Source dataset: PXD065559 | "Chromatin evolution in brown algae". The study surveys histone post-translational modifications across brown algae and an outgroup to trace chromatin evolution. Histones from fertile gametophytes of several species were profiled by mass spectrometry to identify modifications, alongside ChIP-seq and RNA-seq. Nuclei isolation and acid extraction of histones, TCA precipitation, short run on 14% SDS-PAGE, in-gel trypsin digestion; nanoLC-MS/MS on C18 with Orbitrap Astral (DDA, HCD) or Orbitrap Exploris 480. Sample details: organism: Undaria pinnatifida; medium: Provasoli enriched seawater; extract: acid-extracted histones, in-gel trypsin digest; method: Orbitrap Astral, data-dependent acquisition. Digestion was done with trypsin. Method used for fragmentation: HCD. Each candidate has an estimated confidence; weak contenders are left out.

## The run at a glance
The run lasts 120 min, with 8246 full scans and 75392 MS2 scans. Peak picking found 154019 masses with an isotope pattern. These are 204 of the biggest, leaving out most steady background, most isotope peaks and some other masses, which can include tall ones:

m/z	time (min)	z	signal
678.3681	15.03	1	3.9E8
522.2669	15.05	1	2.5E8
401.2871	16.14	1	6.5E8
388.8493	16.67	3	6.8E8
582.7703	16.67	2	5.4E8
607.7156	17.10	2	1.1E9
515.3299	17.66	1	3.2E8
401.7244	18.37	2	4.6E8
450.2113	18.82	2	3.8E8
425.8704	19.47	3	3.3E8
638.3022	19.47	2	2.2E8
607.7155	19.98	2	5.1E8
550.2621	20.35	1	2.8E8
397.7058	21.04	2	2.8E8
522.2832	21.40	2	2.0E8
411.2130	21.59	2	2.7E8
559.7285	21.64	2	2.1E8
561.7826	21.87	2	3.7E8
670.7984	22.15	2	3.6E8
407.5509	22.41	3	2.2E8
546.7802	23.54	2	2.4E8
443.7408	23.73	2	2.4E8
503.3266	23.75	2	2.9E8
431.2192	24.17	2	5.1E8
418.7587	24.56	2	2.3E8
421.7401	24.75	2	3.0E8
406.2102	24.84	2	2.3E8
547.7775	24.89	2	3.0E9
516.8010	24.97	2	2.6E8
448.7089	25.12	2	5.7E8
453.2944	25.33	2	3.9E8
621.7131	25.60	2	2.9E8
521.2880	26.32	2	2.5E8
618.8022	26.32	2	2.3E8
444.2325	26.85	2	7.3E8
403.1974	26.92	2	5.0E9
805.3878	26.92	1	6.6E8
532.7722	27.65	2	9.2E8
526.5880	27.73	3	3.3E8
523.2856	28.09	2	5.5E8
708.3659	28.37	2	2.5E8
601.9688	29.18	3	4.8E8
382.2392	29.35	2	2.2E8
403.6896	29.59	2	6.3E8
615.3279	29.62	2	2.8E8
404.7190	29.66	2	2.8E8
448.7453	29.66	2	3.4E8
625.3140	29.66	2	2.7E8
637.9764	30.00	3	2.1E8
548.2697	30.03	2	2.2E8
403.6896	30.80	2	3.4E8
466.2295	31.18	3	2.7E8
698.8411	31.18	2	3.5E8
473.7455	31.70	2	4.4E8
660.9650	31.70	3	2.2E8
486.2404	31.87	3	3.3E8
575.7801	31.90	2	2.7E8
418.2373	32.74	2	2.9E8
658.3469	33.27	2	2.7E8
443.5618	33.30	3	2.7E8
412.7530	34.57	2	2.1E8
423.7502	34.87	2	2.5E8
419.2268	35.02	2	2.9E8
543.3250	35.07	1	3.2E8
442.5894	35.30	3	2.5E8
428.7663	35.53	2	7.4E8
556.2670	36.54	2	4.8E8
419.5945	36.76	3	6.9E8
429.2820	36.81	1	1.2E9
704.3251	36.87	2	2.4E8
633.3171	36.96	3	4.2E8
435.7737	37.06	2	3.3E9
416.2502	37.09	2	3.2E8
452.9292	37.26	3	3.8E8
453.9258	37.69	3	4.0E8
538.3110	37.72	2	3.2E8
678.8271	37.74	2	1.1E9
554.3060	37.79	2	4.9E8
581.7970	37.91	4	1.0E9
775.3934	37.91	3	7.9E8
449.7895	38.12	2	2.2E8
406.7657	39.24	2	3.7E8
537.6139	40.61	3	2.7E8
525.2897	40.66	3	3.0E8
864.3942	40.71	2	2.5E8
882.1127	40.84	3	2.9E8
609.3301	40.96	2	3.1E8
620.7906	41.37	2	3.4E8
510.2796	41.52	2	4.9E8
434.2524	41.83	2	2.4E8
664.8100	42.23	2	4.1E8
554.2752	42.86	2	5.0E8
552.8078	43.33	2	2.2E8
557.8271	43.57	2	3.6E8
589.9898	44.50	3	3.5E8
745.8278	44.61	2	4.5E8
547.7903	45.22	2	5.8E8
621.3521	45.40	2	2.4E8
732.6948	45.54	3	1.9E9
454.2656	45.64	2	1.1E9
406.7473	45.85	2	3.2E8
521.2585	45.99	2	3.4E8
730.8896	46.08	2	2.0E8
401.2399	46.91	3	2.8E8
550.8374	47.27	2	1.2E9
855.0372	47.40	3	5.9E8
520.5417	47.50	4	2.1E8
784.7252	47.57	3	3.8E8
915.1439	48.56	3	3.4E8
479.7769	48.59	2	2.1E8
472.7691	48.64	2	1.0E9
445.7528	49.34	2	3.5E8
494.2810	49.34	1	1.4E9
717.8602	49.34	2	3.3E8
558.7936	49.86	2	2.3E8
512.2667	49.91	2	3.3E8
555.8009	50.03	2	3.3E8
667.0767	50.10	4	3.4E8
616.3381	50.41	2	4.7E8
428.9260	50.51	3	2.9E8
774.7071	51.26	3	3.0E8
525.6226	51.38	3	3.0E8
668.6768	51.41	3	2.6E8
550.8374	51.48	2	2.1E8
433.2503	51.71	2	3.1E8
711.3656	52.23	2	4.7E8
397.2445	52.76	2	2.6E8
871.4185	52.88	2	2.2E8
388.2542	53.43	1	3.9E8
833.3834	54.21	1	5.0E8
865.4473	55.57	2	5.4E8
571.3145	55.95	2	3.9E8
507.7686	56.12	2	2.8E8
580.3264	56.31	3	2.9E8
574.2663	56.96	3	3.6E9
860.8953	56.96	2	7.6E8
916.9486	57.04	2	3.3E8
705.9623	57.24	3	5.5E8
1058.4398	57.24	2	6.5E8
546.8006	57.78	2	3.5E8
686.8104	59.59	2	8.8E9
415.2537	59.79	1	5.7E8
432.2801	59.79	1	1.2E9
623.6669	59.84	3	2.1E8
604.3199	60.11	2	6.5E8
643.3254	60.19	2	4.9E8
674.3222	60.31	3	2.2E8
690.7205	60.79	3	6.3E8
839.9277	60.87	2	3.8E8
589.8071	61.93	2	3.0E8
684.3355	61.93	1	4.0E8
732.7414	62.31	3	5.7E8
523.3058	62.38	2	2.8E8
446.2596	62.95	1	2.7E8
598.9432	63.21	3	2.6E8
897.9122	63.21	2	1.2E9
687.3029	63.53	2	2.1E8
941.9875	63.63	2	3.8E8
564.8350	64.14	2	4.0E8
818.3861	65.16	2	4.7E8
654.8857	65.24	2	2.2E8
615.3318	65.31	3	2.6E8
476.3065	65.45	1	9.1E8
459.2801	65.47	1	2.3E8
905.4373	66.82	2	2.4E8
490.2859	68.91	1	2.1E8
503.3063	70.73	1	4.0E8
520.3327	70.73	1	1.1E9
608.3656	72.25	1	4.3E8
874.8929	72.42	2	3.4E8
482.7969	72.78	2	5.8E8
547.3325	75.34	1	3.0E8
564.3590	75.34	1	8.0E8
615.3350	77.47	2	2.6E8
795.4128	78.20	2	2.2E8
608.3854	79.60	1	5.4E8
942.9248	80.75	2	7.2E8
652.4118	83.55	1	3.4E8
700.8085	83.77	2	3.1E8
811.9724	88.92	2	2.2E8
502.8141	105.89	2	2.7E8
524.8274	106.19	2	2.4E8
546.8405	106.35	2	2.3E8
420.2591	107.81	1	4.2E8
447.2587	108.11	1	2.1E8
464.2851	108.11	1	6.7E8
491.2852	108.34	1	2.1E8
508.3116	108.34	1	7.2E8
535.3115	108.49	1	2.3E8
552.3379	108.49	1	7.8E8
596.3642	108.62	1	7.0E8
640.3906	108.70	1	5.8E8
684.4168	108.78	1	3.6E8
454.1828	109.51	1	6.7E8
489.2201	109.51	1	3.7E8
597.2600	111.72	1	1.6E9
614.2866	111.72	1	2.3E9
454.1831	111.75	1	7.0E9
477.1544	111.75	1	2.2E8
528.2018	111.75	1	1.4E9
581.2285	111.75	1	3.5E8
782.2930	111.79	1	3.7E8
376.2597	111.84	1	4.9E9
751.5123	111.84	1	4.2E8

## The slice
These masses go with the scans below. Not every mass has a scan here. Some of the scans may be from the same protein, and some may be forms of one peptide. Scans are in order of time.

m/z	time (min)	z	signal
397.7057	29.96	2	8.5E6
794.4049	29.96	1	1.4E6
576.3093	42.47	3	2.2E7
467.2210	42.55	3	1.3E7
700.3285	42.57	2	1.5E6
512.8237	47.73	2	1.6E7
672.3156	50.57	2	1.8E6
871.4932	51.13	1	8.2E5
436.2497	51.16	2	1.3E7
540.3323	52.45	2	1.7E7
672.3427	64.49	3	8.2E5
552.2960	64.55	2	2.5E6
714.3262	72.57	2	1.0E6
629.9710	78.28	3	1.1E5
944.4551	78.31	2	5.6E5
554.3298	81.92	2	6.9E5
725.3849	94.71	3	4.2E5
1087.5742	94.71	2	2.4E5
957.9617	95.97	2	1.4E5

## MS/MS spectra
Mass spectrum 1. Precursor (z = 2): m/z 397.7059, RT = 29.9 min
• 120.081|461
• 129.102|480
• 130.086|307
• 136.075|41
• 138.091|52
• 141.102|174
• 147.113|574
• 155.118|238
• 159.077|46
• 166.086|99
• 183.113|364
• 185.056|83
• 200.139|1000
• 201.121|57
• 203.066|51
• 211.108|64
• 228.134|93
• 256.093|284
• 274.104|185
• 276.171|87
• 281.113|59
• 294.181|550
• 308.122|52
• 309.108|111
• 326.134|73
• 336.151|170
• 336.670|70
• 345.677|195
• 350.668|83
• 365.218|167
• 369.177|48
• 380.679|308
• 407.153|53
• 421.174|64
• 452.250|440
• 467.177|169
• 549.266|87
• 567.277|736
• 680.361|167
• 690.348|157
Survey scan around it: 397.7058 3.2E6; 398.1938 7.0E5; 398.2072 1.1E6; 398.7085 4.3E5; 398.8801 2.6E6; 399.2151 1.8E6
Peak assignments: imm. F (120.08) | y1-H2O (129.10) | y1-NH3 (130.09) | y1 (147.11) | internal-SA (159.08) | internal-DS-H2O (185.06) | a2 (200.14) | internal-DS (203.07) | b2-NH3 (211.11) | b2 (228.13) | internal-DSA-H2O (256.09) | internal-DSA (274.10) | y2-H2O (276.17) | y2 (294.18) | b3-NH3 (326.13) | y3 (365.22) | internal-DSAF (421.17) | y4 (452.25) | y5-H2O (549.27) | y5 (567.28) | y6 (680.36)
Hits:
- NLDSAFK: almost certain, 99%
Source protein: Large ribosomal subunit protein uL11c (rpl11, A0A6B7IKM8, Scytosiphon promiscuus)

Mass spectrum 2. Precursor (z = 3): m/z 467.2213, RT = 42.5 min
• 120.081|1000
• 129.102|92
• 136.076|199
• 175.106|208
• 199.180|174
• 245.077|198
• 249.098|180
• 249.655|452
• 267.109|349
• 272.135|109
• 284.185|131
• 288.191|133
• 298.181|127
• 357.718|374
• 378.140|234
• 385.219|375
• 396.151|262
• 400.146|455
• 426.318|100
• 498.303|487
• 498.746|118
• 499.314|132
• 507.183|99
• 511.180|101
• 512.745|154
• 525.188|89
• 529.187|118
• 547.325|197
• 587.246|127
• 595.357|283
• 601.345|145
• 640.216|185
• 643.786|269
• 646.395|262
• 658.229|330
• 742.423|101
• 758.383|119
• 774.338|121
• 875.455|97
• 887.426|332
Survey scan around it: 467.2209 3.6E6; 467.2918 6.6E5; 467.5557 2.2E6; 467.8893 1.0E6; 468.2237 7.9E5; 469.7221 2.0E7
Peak assignments: imm. F (120.08) | a2 (199.18) | y2-H2O (245.08) | internal-EH-H2O (249.10) | b4++ (249.66) | internal-EH (267.11) | internal-RD (272.14) | b5++ (298.18) | internal-EEH-H2O (378.14) | internal-LRD (385.22) | internal-EEH (396.15) | y3 (400.15) | b4 (498.30) | y4-H2O (511.18) | y4 (529.19) | y9++ (587.25) | b5 (595.36) | y5-H2O (640.22) | y10++ (643.79) | y5 (658.23) | b6 (742.42)
Hits:
- LLRDPFEEHED: almost certain, 99%
Source protein: Protein PsbN (psbN, A0A6B7IIC1, Scytosiphon promiscuus)

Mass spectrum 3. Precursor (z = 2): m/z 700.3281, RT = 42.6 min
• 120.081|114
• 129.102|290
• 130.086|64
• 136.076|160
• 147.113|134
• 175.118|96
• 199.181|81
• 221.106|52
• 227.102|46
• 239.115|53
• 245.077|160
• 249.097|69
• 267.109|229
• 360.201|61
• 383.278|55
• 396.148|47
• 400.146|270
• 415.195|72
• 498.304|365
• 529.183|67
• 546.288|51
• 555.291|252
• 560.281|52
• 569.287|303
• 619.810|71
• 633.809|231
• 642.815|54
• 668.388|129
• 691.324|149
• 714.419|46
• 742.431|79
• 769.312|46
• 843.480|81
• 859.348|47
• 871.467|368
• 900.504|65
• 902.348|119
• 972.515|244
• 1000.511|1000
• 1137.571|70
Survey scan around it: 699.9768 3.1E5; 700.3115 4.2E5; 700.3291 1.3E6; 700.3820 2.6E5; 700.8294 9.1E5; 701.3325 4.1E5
The same neutral mass as scan 2, in a different charge state and at about the same time. Recurring here: that scan's b4, b6, y3 and y4.
Peak assignments: imm. F (120.08) | a2 (199.18) | internal-EH-CO (239.12) | y2-H2O (245.08) | internal-EH-H2O (249.10) | internal-EH (267.11) | b3 (383.28) | internal-EEH (396.15) | y3 (400.15) | b4 (498.30) | y4 (529.18) | b9-H2O++ (560.28) | b9++ (569.29) | b10++ (633.81) | precursor-H2O++ (691.32) | b6 (742.43) | internal-PFEEHE (769.31) | b7 (871.47) | y7 (902.35) | a8 (972.52) | b8 (1000.51) | b9 (1137.57)
Hits:
- LLRDPFEEHED: almost certain, 99%
Source protein: Protein PsbN (psbN, A0A6B7IIC1, Scytosiphon promiscuus)

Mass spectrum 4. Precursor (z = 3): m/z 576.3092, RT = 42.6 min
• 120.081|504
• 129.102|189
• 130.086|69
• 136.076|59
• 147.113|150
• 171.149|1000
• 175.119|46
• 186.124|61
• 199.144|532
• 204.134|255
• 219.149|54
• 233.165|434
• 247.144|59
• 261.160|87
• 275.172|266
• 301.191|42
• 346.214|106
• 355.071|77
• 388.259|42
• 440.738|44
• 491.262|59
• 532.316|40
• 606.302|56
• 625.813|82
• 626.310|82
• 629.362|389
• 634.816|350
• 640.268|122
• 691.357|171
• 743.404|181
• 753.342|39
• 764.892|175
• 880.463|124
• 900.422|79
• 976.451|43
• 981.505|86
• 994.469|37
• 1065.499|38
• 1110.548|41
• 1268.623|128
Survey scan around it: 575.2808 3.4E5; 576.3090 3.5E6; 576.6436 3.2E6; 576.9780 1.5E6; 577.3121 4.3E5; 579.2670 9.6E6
Peak assignments: imm. Y (136.08) | y1 (175.12) | b7++ (440.74) | b8++ (491.26) | b7 (880.46) | b8 (981.51) | b9 (1110.55)
Hits:
- LRYNYGITESQ(+0.98)LLR: less likely, 25%
Source protein: 30S ribosomal protein S4 (rps4, A0A6B7IJ48, Scytosiphon promiscuus), if the peptide is right

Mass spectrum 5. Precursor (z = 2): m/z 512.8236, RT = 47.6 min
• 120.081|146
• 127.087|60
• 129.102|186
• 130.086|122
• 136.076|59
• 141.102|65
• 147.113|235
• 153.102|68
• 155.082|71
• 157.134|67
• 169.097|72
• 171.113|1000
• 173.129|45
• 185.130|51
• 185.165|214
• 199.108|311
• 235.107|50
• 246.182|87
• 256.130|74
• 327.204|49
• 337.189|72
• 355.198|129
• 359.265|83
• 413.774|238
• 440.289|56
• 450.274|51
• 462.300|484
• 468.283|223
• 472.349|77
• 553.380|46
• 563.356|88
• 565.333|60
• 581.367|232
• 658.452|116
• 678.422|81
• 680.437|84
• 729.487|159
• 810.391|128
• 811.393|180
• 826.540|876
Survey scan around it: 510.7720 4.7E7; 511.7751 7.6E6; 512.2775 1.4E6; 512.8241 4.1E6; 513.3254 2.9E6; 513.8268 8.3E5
Peak assignments: y1-H2O (129.10) | y1-NH3 (130.09) | internal-PA-CO (141.10) | y1 (147.11) | internal-PA (169.10) | a2 (171.11) | b2 (199.11) | y2 (246.18) | internal-PAS (256.13) | internal-PASV (355.20) | y3 (359.27) | y8++ (413.77) | y9++ (462.30) | internal-PASVL (468.28) | y4 (472.35) | internal-PPASVL (565.33) | internal-PASVLL (581.37) | y6 (658.45) | y7 (729.49) | y8 (826.54)
Hits:
- TPPASVLLVK: almost certain, 99%
Source protein: Large ribosomal subunit protein uL11c (rpl11, A0A6B7IKM8, Scytosiphon promiscuus)

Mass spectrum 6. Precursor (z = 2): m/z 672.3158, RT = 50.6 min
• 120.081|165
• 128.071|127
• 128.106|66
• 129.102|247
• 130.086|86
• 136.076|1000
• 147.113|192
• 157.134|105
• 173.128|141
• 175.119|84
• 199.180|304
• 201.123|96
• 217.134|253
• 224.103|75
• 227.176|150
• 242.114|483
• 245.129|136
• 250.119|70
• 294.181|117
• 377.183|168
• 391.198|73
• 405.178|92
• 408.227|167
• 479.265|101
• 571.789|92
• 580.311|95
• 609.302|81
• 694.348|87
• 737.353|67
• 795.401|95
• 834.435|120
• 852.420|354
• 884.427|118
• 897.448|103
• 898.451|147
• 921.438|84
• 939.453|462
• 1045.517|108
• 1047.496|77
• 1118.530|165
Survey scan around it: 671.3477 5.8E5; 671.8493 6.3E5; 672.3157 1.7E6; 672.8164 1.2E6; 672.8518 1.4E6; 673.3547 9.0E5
Peak assignments: imm. F (120.08) | b1 (128.07) | y1-H2O (129.10) | y1-NH3 (130.09) | imm. Y (136.08) | y1 (147.11) | b2-H2O (224.10) | b2 (242.11) | y2 (294.18) | a3 (377.18) | y3-NH3 (391.20) | b3 (405.18) | y3 (408.23) | y4 (479.27) | y5 (580.31) | y6 (694.35) | y7 (795.40) | y8 (852.42) | y9-H2O (921.44) | y9 (939.45)
Hits:
- (+27.99)-VNYSGTNTANFK: highly likely, 90%
Source protein: Photosystem I reaction center subunit IV (psaE, A0A6B7IHI3, Scytosiphon promiscuus)

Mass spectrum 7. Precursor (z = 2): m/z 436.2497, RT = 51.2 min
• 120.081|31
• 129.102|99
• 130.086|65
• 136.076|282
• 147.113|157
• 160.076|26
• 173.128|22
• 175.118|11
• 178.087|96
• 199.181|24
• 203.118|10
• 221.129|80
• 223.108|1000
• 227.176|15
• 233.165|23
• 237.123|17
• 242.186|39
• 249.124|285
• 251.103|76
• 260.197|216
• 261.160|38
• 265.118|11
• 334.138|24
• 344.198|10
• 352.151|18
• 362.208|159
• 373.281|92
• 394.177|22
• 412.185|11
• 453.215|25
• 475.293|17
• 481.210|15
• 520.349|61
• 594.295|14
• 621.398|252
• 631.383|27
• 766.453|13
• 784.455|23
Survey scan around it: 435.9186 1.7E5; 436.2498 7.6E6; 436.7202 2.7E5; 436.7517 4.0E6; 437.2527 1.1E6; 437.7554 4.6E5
Peak assignments: imm. F (120.08) | y1-H2O (129.10) | y1-NH3 (130.09) | imm. Y (136.08) | y1 (147.11) | internal-IL-CO (199.18) | internal-TF-CO (221.13) | a2 (223.11) | internal-IL (227.18) | internal-FI-CO (233.17) | internal-YT-CO (237.12) | y2-H2O (242.19) | internal-TF (249.12) | b2 (251.10) | y2 (260.20) | internal-FI (261.16) | internal-YT (265.12) | b3-H2O (334.14) | internal-TFI-H2O (344.20) | b3 (352.15) | internal-TFI (362.21) | y3 (373.28) | internal-YTF-H2O (394.18) | internal-YTF (412.19) | internal-TFIL (475.29) | b4-H2O (481.21) | y4 (520.35) | b5-H2O (594.30) | y5 (621.40) | y6-H2O (766.45) | y6 (784.46)
Hits:
- SYTFILK: almost certain, 99%
Source protein: Large ribosomal subunit protein uL11c (rpl11, A0A6B7IKM8, Scytosiphon promiscuus)

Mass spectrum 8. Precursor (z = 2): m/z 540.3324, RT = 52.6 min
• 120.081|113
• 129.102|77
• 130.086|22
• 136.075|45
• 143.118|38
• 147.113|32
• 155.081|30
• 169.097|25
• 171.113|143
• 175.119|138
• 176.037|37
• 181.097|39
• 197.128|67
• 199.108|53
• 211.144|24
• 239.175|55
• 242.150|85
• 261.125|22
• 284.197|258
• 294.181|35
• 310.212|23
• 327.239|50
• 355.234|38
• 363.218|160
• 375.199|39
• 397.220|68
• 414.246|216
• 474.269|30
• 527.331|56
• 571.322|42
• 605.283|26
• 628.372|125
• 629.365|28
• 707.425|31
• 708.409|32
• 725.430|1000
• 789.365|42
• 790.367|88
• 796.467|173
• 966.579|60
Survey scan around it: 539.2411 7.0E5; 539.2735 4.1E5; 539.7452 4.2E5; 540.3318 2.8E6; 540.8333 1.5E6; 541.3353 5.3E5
Peak assignments: a2 (143.12) | internal-AP (169.10) | b2 (171.11) | y1 (175.12) | internal-PT-H2O (181.10) | internal-PT (199.11) | internal-IP (211.14) | internal-GLA (242.15) | b3 (284.20) | a4 (327.24) | b4 (355.23) | y7++ (363.22) | y4-NH3 (397.22) | y4 (414.25) | y5 (527.33) | y6 (628.37) | y7-H2O (707.43) | y7-NH3 (708.41) | y7 (725.43) | y8 (796.47) | y10 (966.58)
Hits:
- LGLAPTIPAAR: almost certain, 99%
Source protein: 30S ribosomal protein S4 (rps4, A0A6B7IJ48, Scytosiphon promiscuus)

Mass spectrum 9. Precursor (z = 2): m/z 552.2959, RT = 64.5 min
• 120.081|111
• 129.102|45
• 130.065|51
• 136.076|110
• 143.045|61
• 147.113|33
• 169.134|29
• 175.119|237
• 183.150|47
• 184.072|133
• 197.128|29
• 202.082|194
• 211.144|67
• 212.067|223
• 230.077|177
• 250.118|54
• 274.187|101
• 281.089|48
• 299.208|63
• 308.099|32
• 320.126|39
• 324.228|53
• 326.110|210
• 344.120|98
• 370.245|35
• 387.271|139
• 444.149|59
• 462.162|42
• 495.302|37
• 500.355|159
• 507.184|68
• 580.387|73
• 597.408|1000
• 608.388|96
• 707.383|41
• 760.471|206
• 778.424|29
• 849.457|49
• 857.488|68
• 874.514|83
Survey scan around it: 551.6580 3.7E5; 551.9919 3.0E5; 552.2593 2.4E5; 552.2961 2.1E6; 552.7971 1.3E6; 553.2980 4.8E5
Peak assignments: imm. Y (136.08) | b2 (143.05) | y1 (175.12) | internal-PI-CO (183.15) | a3 (202.08) | internal-PI (211.14) | b3-H2O (212.07) | b3 (230.08) | y2 (274.19) | y5++ (299.21) | internal-PIL (324.23) | b4-H2O (326.11) | b4 (344.12) | y3-NH3 (370.25) | y3 (387.27) | y4 (500.36) | b5 (507.18) | y5-NH3 (580.39) | y5 (597.41) | y6 (760.47) | y7-NH3 (857.49) | y7 (874.51)
Hits:
- (+27.99)-GGSNYPILVR: highly likely, 90%
Source protein: Photosystem I reaction center subunit IV (psaE, A0A6B7IHI3, Scytosiphon promiscuus)

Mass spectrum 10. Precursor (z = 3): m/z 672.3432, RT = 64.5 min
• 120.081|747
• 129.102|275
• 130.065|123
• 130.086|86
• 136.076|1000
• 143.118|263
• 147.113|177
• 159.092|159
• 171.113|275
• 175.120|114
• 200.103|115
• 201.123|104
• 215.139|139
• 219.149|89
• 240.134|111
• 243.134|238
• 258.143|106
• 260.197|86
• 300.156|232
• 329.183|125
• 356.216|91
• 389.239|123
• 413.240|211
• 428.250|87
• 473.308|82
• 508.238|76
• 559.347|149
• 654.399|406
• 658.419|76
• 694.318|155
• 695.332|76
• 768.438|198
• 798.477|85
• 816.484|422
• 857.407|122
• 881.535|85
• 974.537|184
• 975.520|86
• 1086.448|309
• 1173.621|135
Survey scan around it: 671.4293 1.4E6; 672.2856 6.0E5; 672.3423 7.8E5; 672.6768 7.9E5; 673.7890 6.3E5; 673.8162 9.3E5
Peak assignments: y1-H2O (129.10) | y1-NH3 (130.09) | imm. Y (136.08) | y1 (147.11) | imm. W (159.09) | b2-H2O (240.13) | b2 (258.14) | internal-GTVA (329.18) | y3 (389.24) | internal-AVIE (413.24) | b4 (508.24) | y5 (559.35) | y6 (658.42) | b5 (694.32) | y8-H2O (798.48) | y8 (816.48) | b8 (1086.45)
Hits:
- KESYWYNDIGTVAVIEK: almost certain, 99%
Source protein: Photosystem I reaction center subunit IV (psaE, A0A6B7IHI3, Scytosiphon promiscuus)

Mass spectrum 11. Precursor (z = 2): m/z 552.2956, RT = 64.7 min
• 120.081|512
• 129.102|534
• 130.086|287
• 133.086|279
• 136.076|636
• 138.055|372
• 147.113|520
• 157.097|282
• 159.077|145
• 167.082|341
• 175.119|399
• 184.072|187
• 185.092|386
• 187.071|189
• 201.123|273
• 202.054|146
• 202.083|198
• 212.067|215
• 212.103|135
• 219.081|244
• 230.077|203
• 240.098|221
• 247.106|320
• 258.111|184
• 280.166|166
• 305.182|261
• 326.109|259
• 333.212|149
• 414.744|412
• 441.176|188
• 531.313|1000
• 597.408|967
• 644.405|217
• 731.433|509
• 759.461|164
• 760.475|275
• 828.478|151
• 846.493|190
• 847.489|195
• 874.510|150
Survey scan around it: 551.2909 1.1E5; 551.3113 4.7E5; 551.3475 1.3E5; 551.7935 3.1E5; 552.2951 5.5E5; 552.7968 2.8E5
Peak assignments: imm. Y (136.08) | y1 (175.12) | a3 (202.08) | b3-H2O (212.07) | b3 (230.08) | b4-H2O (326.11) | y5 (597.41) | y6 (760.48) | y7 (874.51)
Hits:
- (+27.99)-GGSNYPILVR: less likely, 30%
- GGS(+27.99)NYPILVR: less likely, 5%
Too few site-determining ions to place the modification firmly.
Source protein: Photosystem I reaction center subunit IV (psaE, A0A6B7IHI3, Scytosiphon promiscuus), if the peptide is right

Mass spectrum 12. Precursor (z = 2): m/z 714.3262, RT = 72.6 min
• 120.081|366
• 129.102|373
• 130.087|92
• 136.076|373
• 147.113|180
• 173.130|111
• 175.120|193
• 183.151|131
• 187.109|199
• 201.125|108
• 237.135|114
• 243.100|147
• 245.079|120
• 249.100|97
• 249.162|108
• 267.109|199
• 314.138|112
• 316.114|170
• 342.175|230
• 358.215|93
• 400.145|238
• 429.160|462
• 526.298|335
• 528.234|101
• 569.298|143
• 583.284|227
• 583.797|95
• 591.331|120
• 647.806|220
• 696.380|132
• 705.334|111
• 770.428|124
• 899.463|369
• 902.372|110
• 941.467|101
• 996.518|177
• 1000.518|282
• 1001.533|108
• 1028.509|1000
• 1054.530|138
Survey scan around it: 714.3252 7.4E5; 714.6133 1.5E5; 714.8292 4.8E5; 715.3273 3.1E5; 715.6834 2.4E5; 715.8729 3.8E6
Against scan 2, the neutral mass is about 28.00 Da heavier. Shared peaks include scan 2's y3. Moved by the same mass: that scan's b4 to 526.30, b6 to 770.43.
Peak assignments: imm. F (120.08) | y2-H2O (245.08) | y3 (400.15) | b4 (526.30) | b9++ (583.28) | b10++ (647.81) | b6 (770.43) | b7 (899.46) | b8 (1028.51)
Hits:
- (+27.99)-LLRDPFEEHED: more likely than not, 75%
Source protein: Protein PsbN (psbN, A0A6B7IIC1, Scytosiphon promiscuus), if the peptide is right

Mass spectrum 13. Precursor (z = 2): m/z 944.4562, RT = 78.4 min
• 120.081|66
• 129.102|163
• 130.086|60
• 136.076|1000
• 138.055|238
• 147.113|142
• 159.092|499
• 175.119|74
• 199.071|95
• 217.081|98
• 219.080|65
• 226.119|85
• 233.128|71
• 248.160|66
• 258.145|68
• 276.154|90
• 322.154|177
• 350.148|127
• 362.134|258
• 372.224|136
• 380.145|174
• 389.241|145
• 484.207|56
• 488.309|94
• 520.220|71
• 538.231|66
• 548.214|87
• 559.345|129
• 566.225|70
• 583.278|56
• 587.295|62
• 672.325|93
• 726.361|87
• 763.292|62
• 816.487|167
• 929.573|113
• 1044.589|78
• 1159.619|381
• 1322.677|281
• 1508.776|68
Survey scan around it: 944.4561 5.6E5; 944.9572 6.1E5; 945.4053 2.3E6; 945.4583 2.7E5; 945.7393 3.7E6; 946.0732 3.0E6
Compared with scan 10, this peptide measures about 127.11 Da lighter. Recurring here: that scan's y1, y3, y5 and y8.
Peak assignments: y1-H2O (129.10) | y1-NH3 (130.09) | imm. Y (136.08) | y1 (147.11) | imm. W (159.09) | b2-H2O (199.07) | b2 (217.08) | y2-H2O (258.15) | y2 (276.15) | internal-YW-CO (322.15) | internal-YW (350.15) | b3-H2O (362.13) | b3 (380.15) | y3 (389.24) | y4 (488.31) | a4 (538.23) | b4-H2O (548.21) | y5 (559.35) | b4 (566.23) | y8 (816.49) | y9 (929.57) | y10 (1044.59) | y11 (1159.62) | y12 (1322.68) | y13 (1508.78)
Hits:
- ESYWYN(+0.98)DIGTVAVIEK: almost certain, 99%
Source protein: Photosystem I reaction center subunit IV (psaE, A0A6B7IHI3, Scytosiphon promiscuus)

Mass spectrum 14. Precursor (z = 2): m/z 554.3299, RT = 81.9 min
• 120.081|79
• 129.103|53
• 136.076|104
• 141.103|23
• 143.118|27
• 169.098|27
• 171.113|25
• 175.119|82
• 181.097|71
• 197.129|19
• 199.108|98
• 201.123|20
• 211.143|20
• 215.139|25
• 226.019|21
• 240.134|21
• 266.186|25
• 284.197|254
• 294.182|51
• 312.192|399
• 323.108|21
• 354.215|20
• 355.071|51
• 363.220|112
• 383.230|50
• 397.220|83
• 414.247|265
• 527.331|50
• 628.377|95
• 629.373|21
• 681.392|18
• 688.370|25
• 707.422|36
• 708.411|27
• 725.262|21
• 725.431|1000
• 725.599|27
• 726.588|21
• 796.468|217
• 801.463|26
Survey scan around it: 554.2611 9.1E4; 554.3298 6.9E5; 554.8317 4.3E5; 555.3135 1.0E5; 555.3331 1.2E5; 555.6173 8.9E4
Against scan 8, the neutral mass is about 27.99 Da heavier. Shared peaks include scan 8's y1, y4, y5, y6, y7, y7++ and y8. Shifted by that mass: scan 8's b2 to 199.11, b3 to 312.19, b4 to 383.23.
Peak assignments: internal-AP-CO (141.10) | internal-AP (169.10) | a2 (171.11) | y1 (175.12) | b2-H2O (181.10) | internal-TI-H2O (197.13) | b2 (199.11) | internal-IP (211.14) | internal-TI (215.14) | internal-PAA (240.13) | a3 (284.20) | b3-H2O (294.18) | b3 (312.19) | y7-H2O++ (354.22) | y7++ (363.22) | b4 (383.23) | y4-NH3 (397.22) | y4 (414.25) | y5 (527.33) | y6 (628.38) | y7-H2O (707.42) | y7-NH3 (708.41) | y7 (725.43) | y8 (796.47)
Hits:
- (+27.99)-LGLAPTIPAAR: highly likely, 85%
Source protein: 30S ribosomal protein S4 (rps4, A0A6B7IJ48, Scytosiphon promiscuus)

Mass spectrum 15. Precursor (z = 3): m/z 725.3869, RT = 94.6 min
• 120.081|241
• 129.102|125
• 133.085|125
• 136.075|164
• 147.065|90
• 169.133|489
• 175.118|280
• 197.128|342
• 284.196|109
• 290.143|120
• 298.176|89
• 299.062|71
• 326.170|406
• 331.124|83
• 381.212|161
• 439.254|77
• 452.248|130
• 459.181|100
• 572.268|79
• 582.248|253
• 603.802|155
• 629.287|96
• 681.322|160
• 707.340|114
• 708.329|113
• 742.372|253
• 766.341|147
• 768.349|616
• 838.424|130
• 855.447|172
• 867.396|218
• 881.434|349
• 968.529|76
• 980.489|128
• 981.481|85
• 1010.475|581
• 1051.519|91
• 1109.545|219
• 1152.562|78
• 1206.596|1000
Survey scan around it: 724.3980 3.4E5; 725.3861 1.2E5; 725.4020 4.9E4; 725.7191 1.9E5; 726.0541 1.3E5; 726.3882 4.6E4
Peak assignments: imm. Y (136.08) | internal-PV-CO (169.13) | y1 (175.12) | internal-PV (197.13) | internal-IGL (284.20) | y2 (290.14) | internal-PVE (326.17) | b3 (331.12) | internal-IPVE (439.25) | b4 (459.18) | b5 (572.27) | y4 (582.25) | y10++ (603.80) | b6 (629.29) | y5 (681.32) | b7 (742.37) | y6 (768.35) | b8-NH3 (838.42) | b8 (855.45) | y7 (881.43) | b9 (968.53) | y8 (1010.48) | y9 (1109.55) | y10 (1206.60)
Hits:
- TNDQIGLIIPVEISVYEDR: highly likely, 90%
Source protein: Large ribosomal subunit protein uL11c (rpl11, A0A6B7IKM8, Scytosiphon promiscuus)

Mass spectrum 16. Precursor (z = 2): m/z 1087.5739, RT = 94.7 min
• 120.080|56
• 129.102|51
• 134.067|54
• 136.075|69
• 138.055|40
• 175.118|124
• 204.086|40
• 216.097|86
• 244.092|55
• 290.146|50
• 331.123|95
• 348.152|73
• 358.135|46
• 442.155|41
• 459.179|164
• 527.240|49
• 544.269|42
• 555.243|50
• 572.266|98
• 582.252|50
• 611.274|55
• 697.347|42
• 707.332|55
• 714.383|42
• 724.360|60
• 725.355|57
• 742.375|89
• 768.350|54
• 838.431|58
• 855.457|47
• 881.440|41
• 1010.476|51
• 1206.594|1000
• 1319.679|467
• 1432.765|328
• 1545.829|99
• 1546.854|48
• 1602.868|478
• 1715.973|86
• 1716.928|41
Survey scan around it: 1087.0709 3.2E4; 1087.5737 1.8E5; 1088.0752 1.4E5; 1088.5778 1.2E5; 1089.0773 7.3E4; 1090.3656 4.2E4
The same neutral mass as scan 15, at another charge and at about the same time. Shared peaks include scan 15's b8, y1, y2, y4, y6, y7, y8 and y10.
Peak assignments: imm. Y (136.08) | y1 (175.12) | b2 (216.10) | internal-DQ (244.09) | y2 (290.15) | b3 (331.12) | internal-NDQ (358.14) | b4-NH3 (442.16) | b4 (459.18) | a5 (544.27) | b5-NH3 (555.24) | b5 (572.27) | y4 (582.25) | b6-H2O (611.27) | b7-H2O (724.36) | b7-NH3 (725.36) | b7 (742.38) | y6 (768.35) | b8-NH3 (838.43) | b8 (855.46) | y7 (881.44) | y8 (1010.48) | y10 (1206.59) | y11 (1319.68) | y12 (1432.77) | y13 (1545.83) | y14 (1602.87) | y15 (1715.97)
Hits:
- TNDQIGLIIPVEISVYEDR: almost certain, 99%
Source protein: Large ribosomal subunit protein uL11c (rpl11, A0A6B7IKM8, Scytosiphon promiscuus)

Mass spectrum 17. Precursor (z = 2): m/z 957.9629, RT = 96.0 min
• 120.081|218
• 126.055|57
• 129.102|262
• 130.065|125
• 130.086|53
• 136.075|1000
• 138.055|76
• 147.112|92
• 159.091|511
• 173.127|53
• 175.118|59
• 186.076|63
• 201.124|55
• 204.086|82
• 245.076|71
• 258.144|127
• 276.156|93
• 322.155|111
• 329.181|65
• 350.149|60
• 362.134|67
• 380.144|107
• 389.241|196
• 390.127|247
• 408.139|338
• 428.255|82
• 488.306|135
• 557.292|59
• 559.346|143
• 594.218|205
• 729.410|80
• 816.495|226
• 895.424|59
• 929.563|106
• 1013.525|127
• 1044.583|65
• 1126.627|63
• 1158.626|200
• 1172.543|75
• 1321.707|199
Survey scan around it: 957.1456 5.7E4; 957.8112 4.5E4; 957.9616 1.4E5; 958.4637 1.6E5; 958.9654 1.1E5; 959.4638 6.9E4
Relative to scan 13, this peptide measures about 27.01 Da heavier. The peaks in common include that scan's y1, y2, y3, y4, y5, y8, y9 and y10.
Peak assignments: y1-H2O (129.10) | y1-NH3 (130.09) | imm. Y (136.08) | y1 (147.11) | imm. W (159.09) | internal-TV-CO (173.13) | internal-TV (201.12) | b2 (245.08) | y2-H2O (258.14) | y2 (276.16) | internal-YW-CO (322.16) | internal-GTVA (329.18) | internal-YW (350.15) | a3 (380.14) | y3 (389.24) | b3-H2O (390.13) | b3 (408.14) | y4 (488.31) | y5 (559.35) | b4 (594.22) | y8 (816.50) | y9 (929.56) | y10 (1044.58) | y11 (1158.63) | y12 (1321.71)
Hits:
- (+27.99)-ESYWYNDIGTVAVIEK: highly likely, 85%
Source protein: Photosystem I reaction center subunit IV (psaE, A0A6B7IHI3, Scytosiphon promiscuus)

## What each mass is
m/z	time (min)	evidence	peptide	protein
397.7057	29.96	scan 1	NLDSAFK	rpl11
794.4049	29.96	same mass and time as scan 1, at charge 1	NLDSAFK	rpl11
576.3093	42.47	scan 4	LRYNYGITESQ(+0.98)LLR (only a guess)	rps4, if the peptide is right
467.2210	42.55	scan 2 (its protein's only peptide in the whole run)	LLRDPFEEHED	psbN (rests on one peptide)
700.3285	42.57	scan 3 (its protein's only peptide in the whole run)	LLRDPFEEHED	psbN (rests on one peptide)
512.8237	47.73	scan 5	TPPASVLLVK	rpl11
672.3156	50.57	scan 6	(+27.99)-VNYSGTNTANFK	psaE
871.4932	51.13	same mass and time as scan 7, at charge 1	SYTFILK	rpl11
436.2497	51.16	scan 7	SYTFILK	rpl11
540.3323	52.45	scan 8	LGLAPTIPAAR	rps4
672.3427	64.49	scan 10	KESYWYNDIGTVAVIEK	psaE
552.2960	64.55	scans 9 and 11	(+27.99)-GGSNYPILVR	psaE
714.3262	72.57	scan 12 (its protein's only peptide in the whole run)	(+27.99)-LLRDPFEEHED (uncertain)	psbN, if the peptide is right (rests on one peptide)
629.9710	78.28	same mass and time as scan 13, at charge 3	ESYWYN(+0.98)DIGTVAVIEK	psaE
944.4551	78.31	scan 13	ESYWYN(+0.98)DIGTVAVIEK	psaE
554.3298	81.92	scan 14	(+27.99)-LGLAPTIPAAR	rps4
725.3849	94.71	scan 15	TNDQIGLIIPVEISVYEDR	rpl11
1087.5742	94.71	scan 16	TNDQIGLIIPVEISVYEDR	rpl11
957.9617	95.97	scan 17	(+27.99)-ESYWYNDIGTVAVIEK	psaE

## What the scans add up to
- Scans 1, 5, 7, 15 and 16: 4 peptides of Large ribosomal subunit protein uL11c (rpl11, A0A6B7IKM8, Scytosiphon promiscuus). These scans cover residues 46-81 and 120-126 of its 141 residues.
- Scans 6, 9, 10, 13 and 17: 4 peptides of Photosystem I reaction center subunit IV (psaE, A0A6B7IHI3, Scytosiphon promiscuus). These scans cover residues 13-39 and 43-54 of its 61 residues. Scan 11 may belong here too.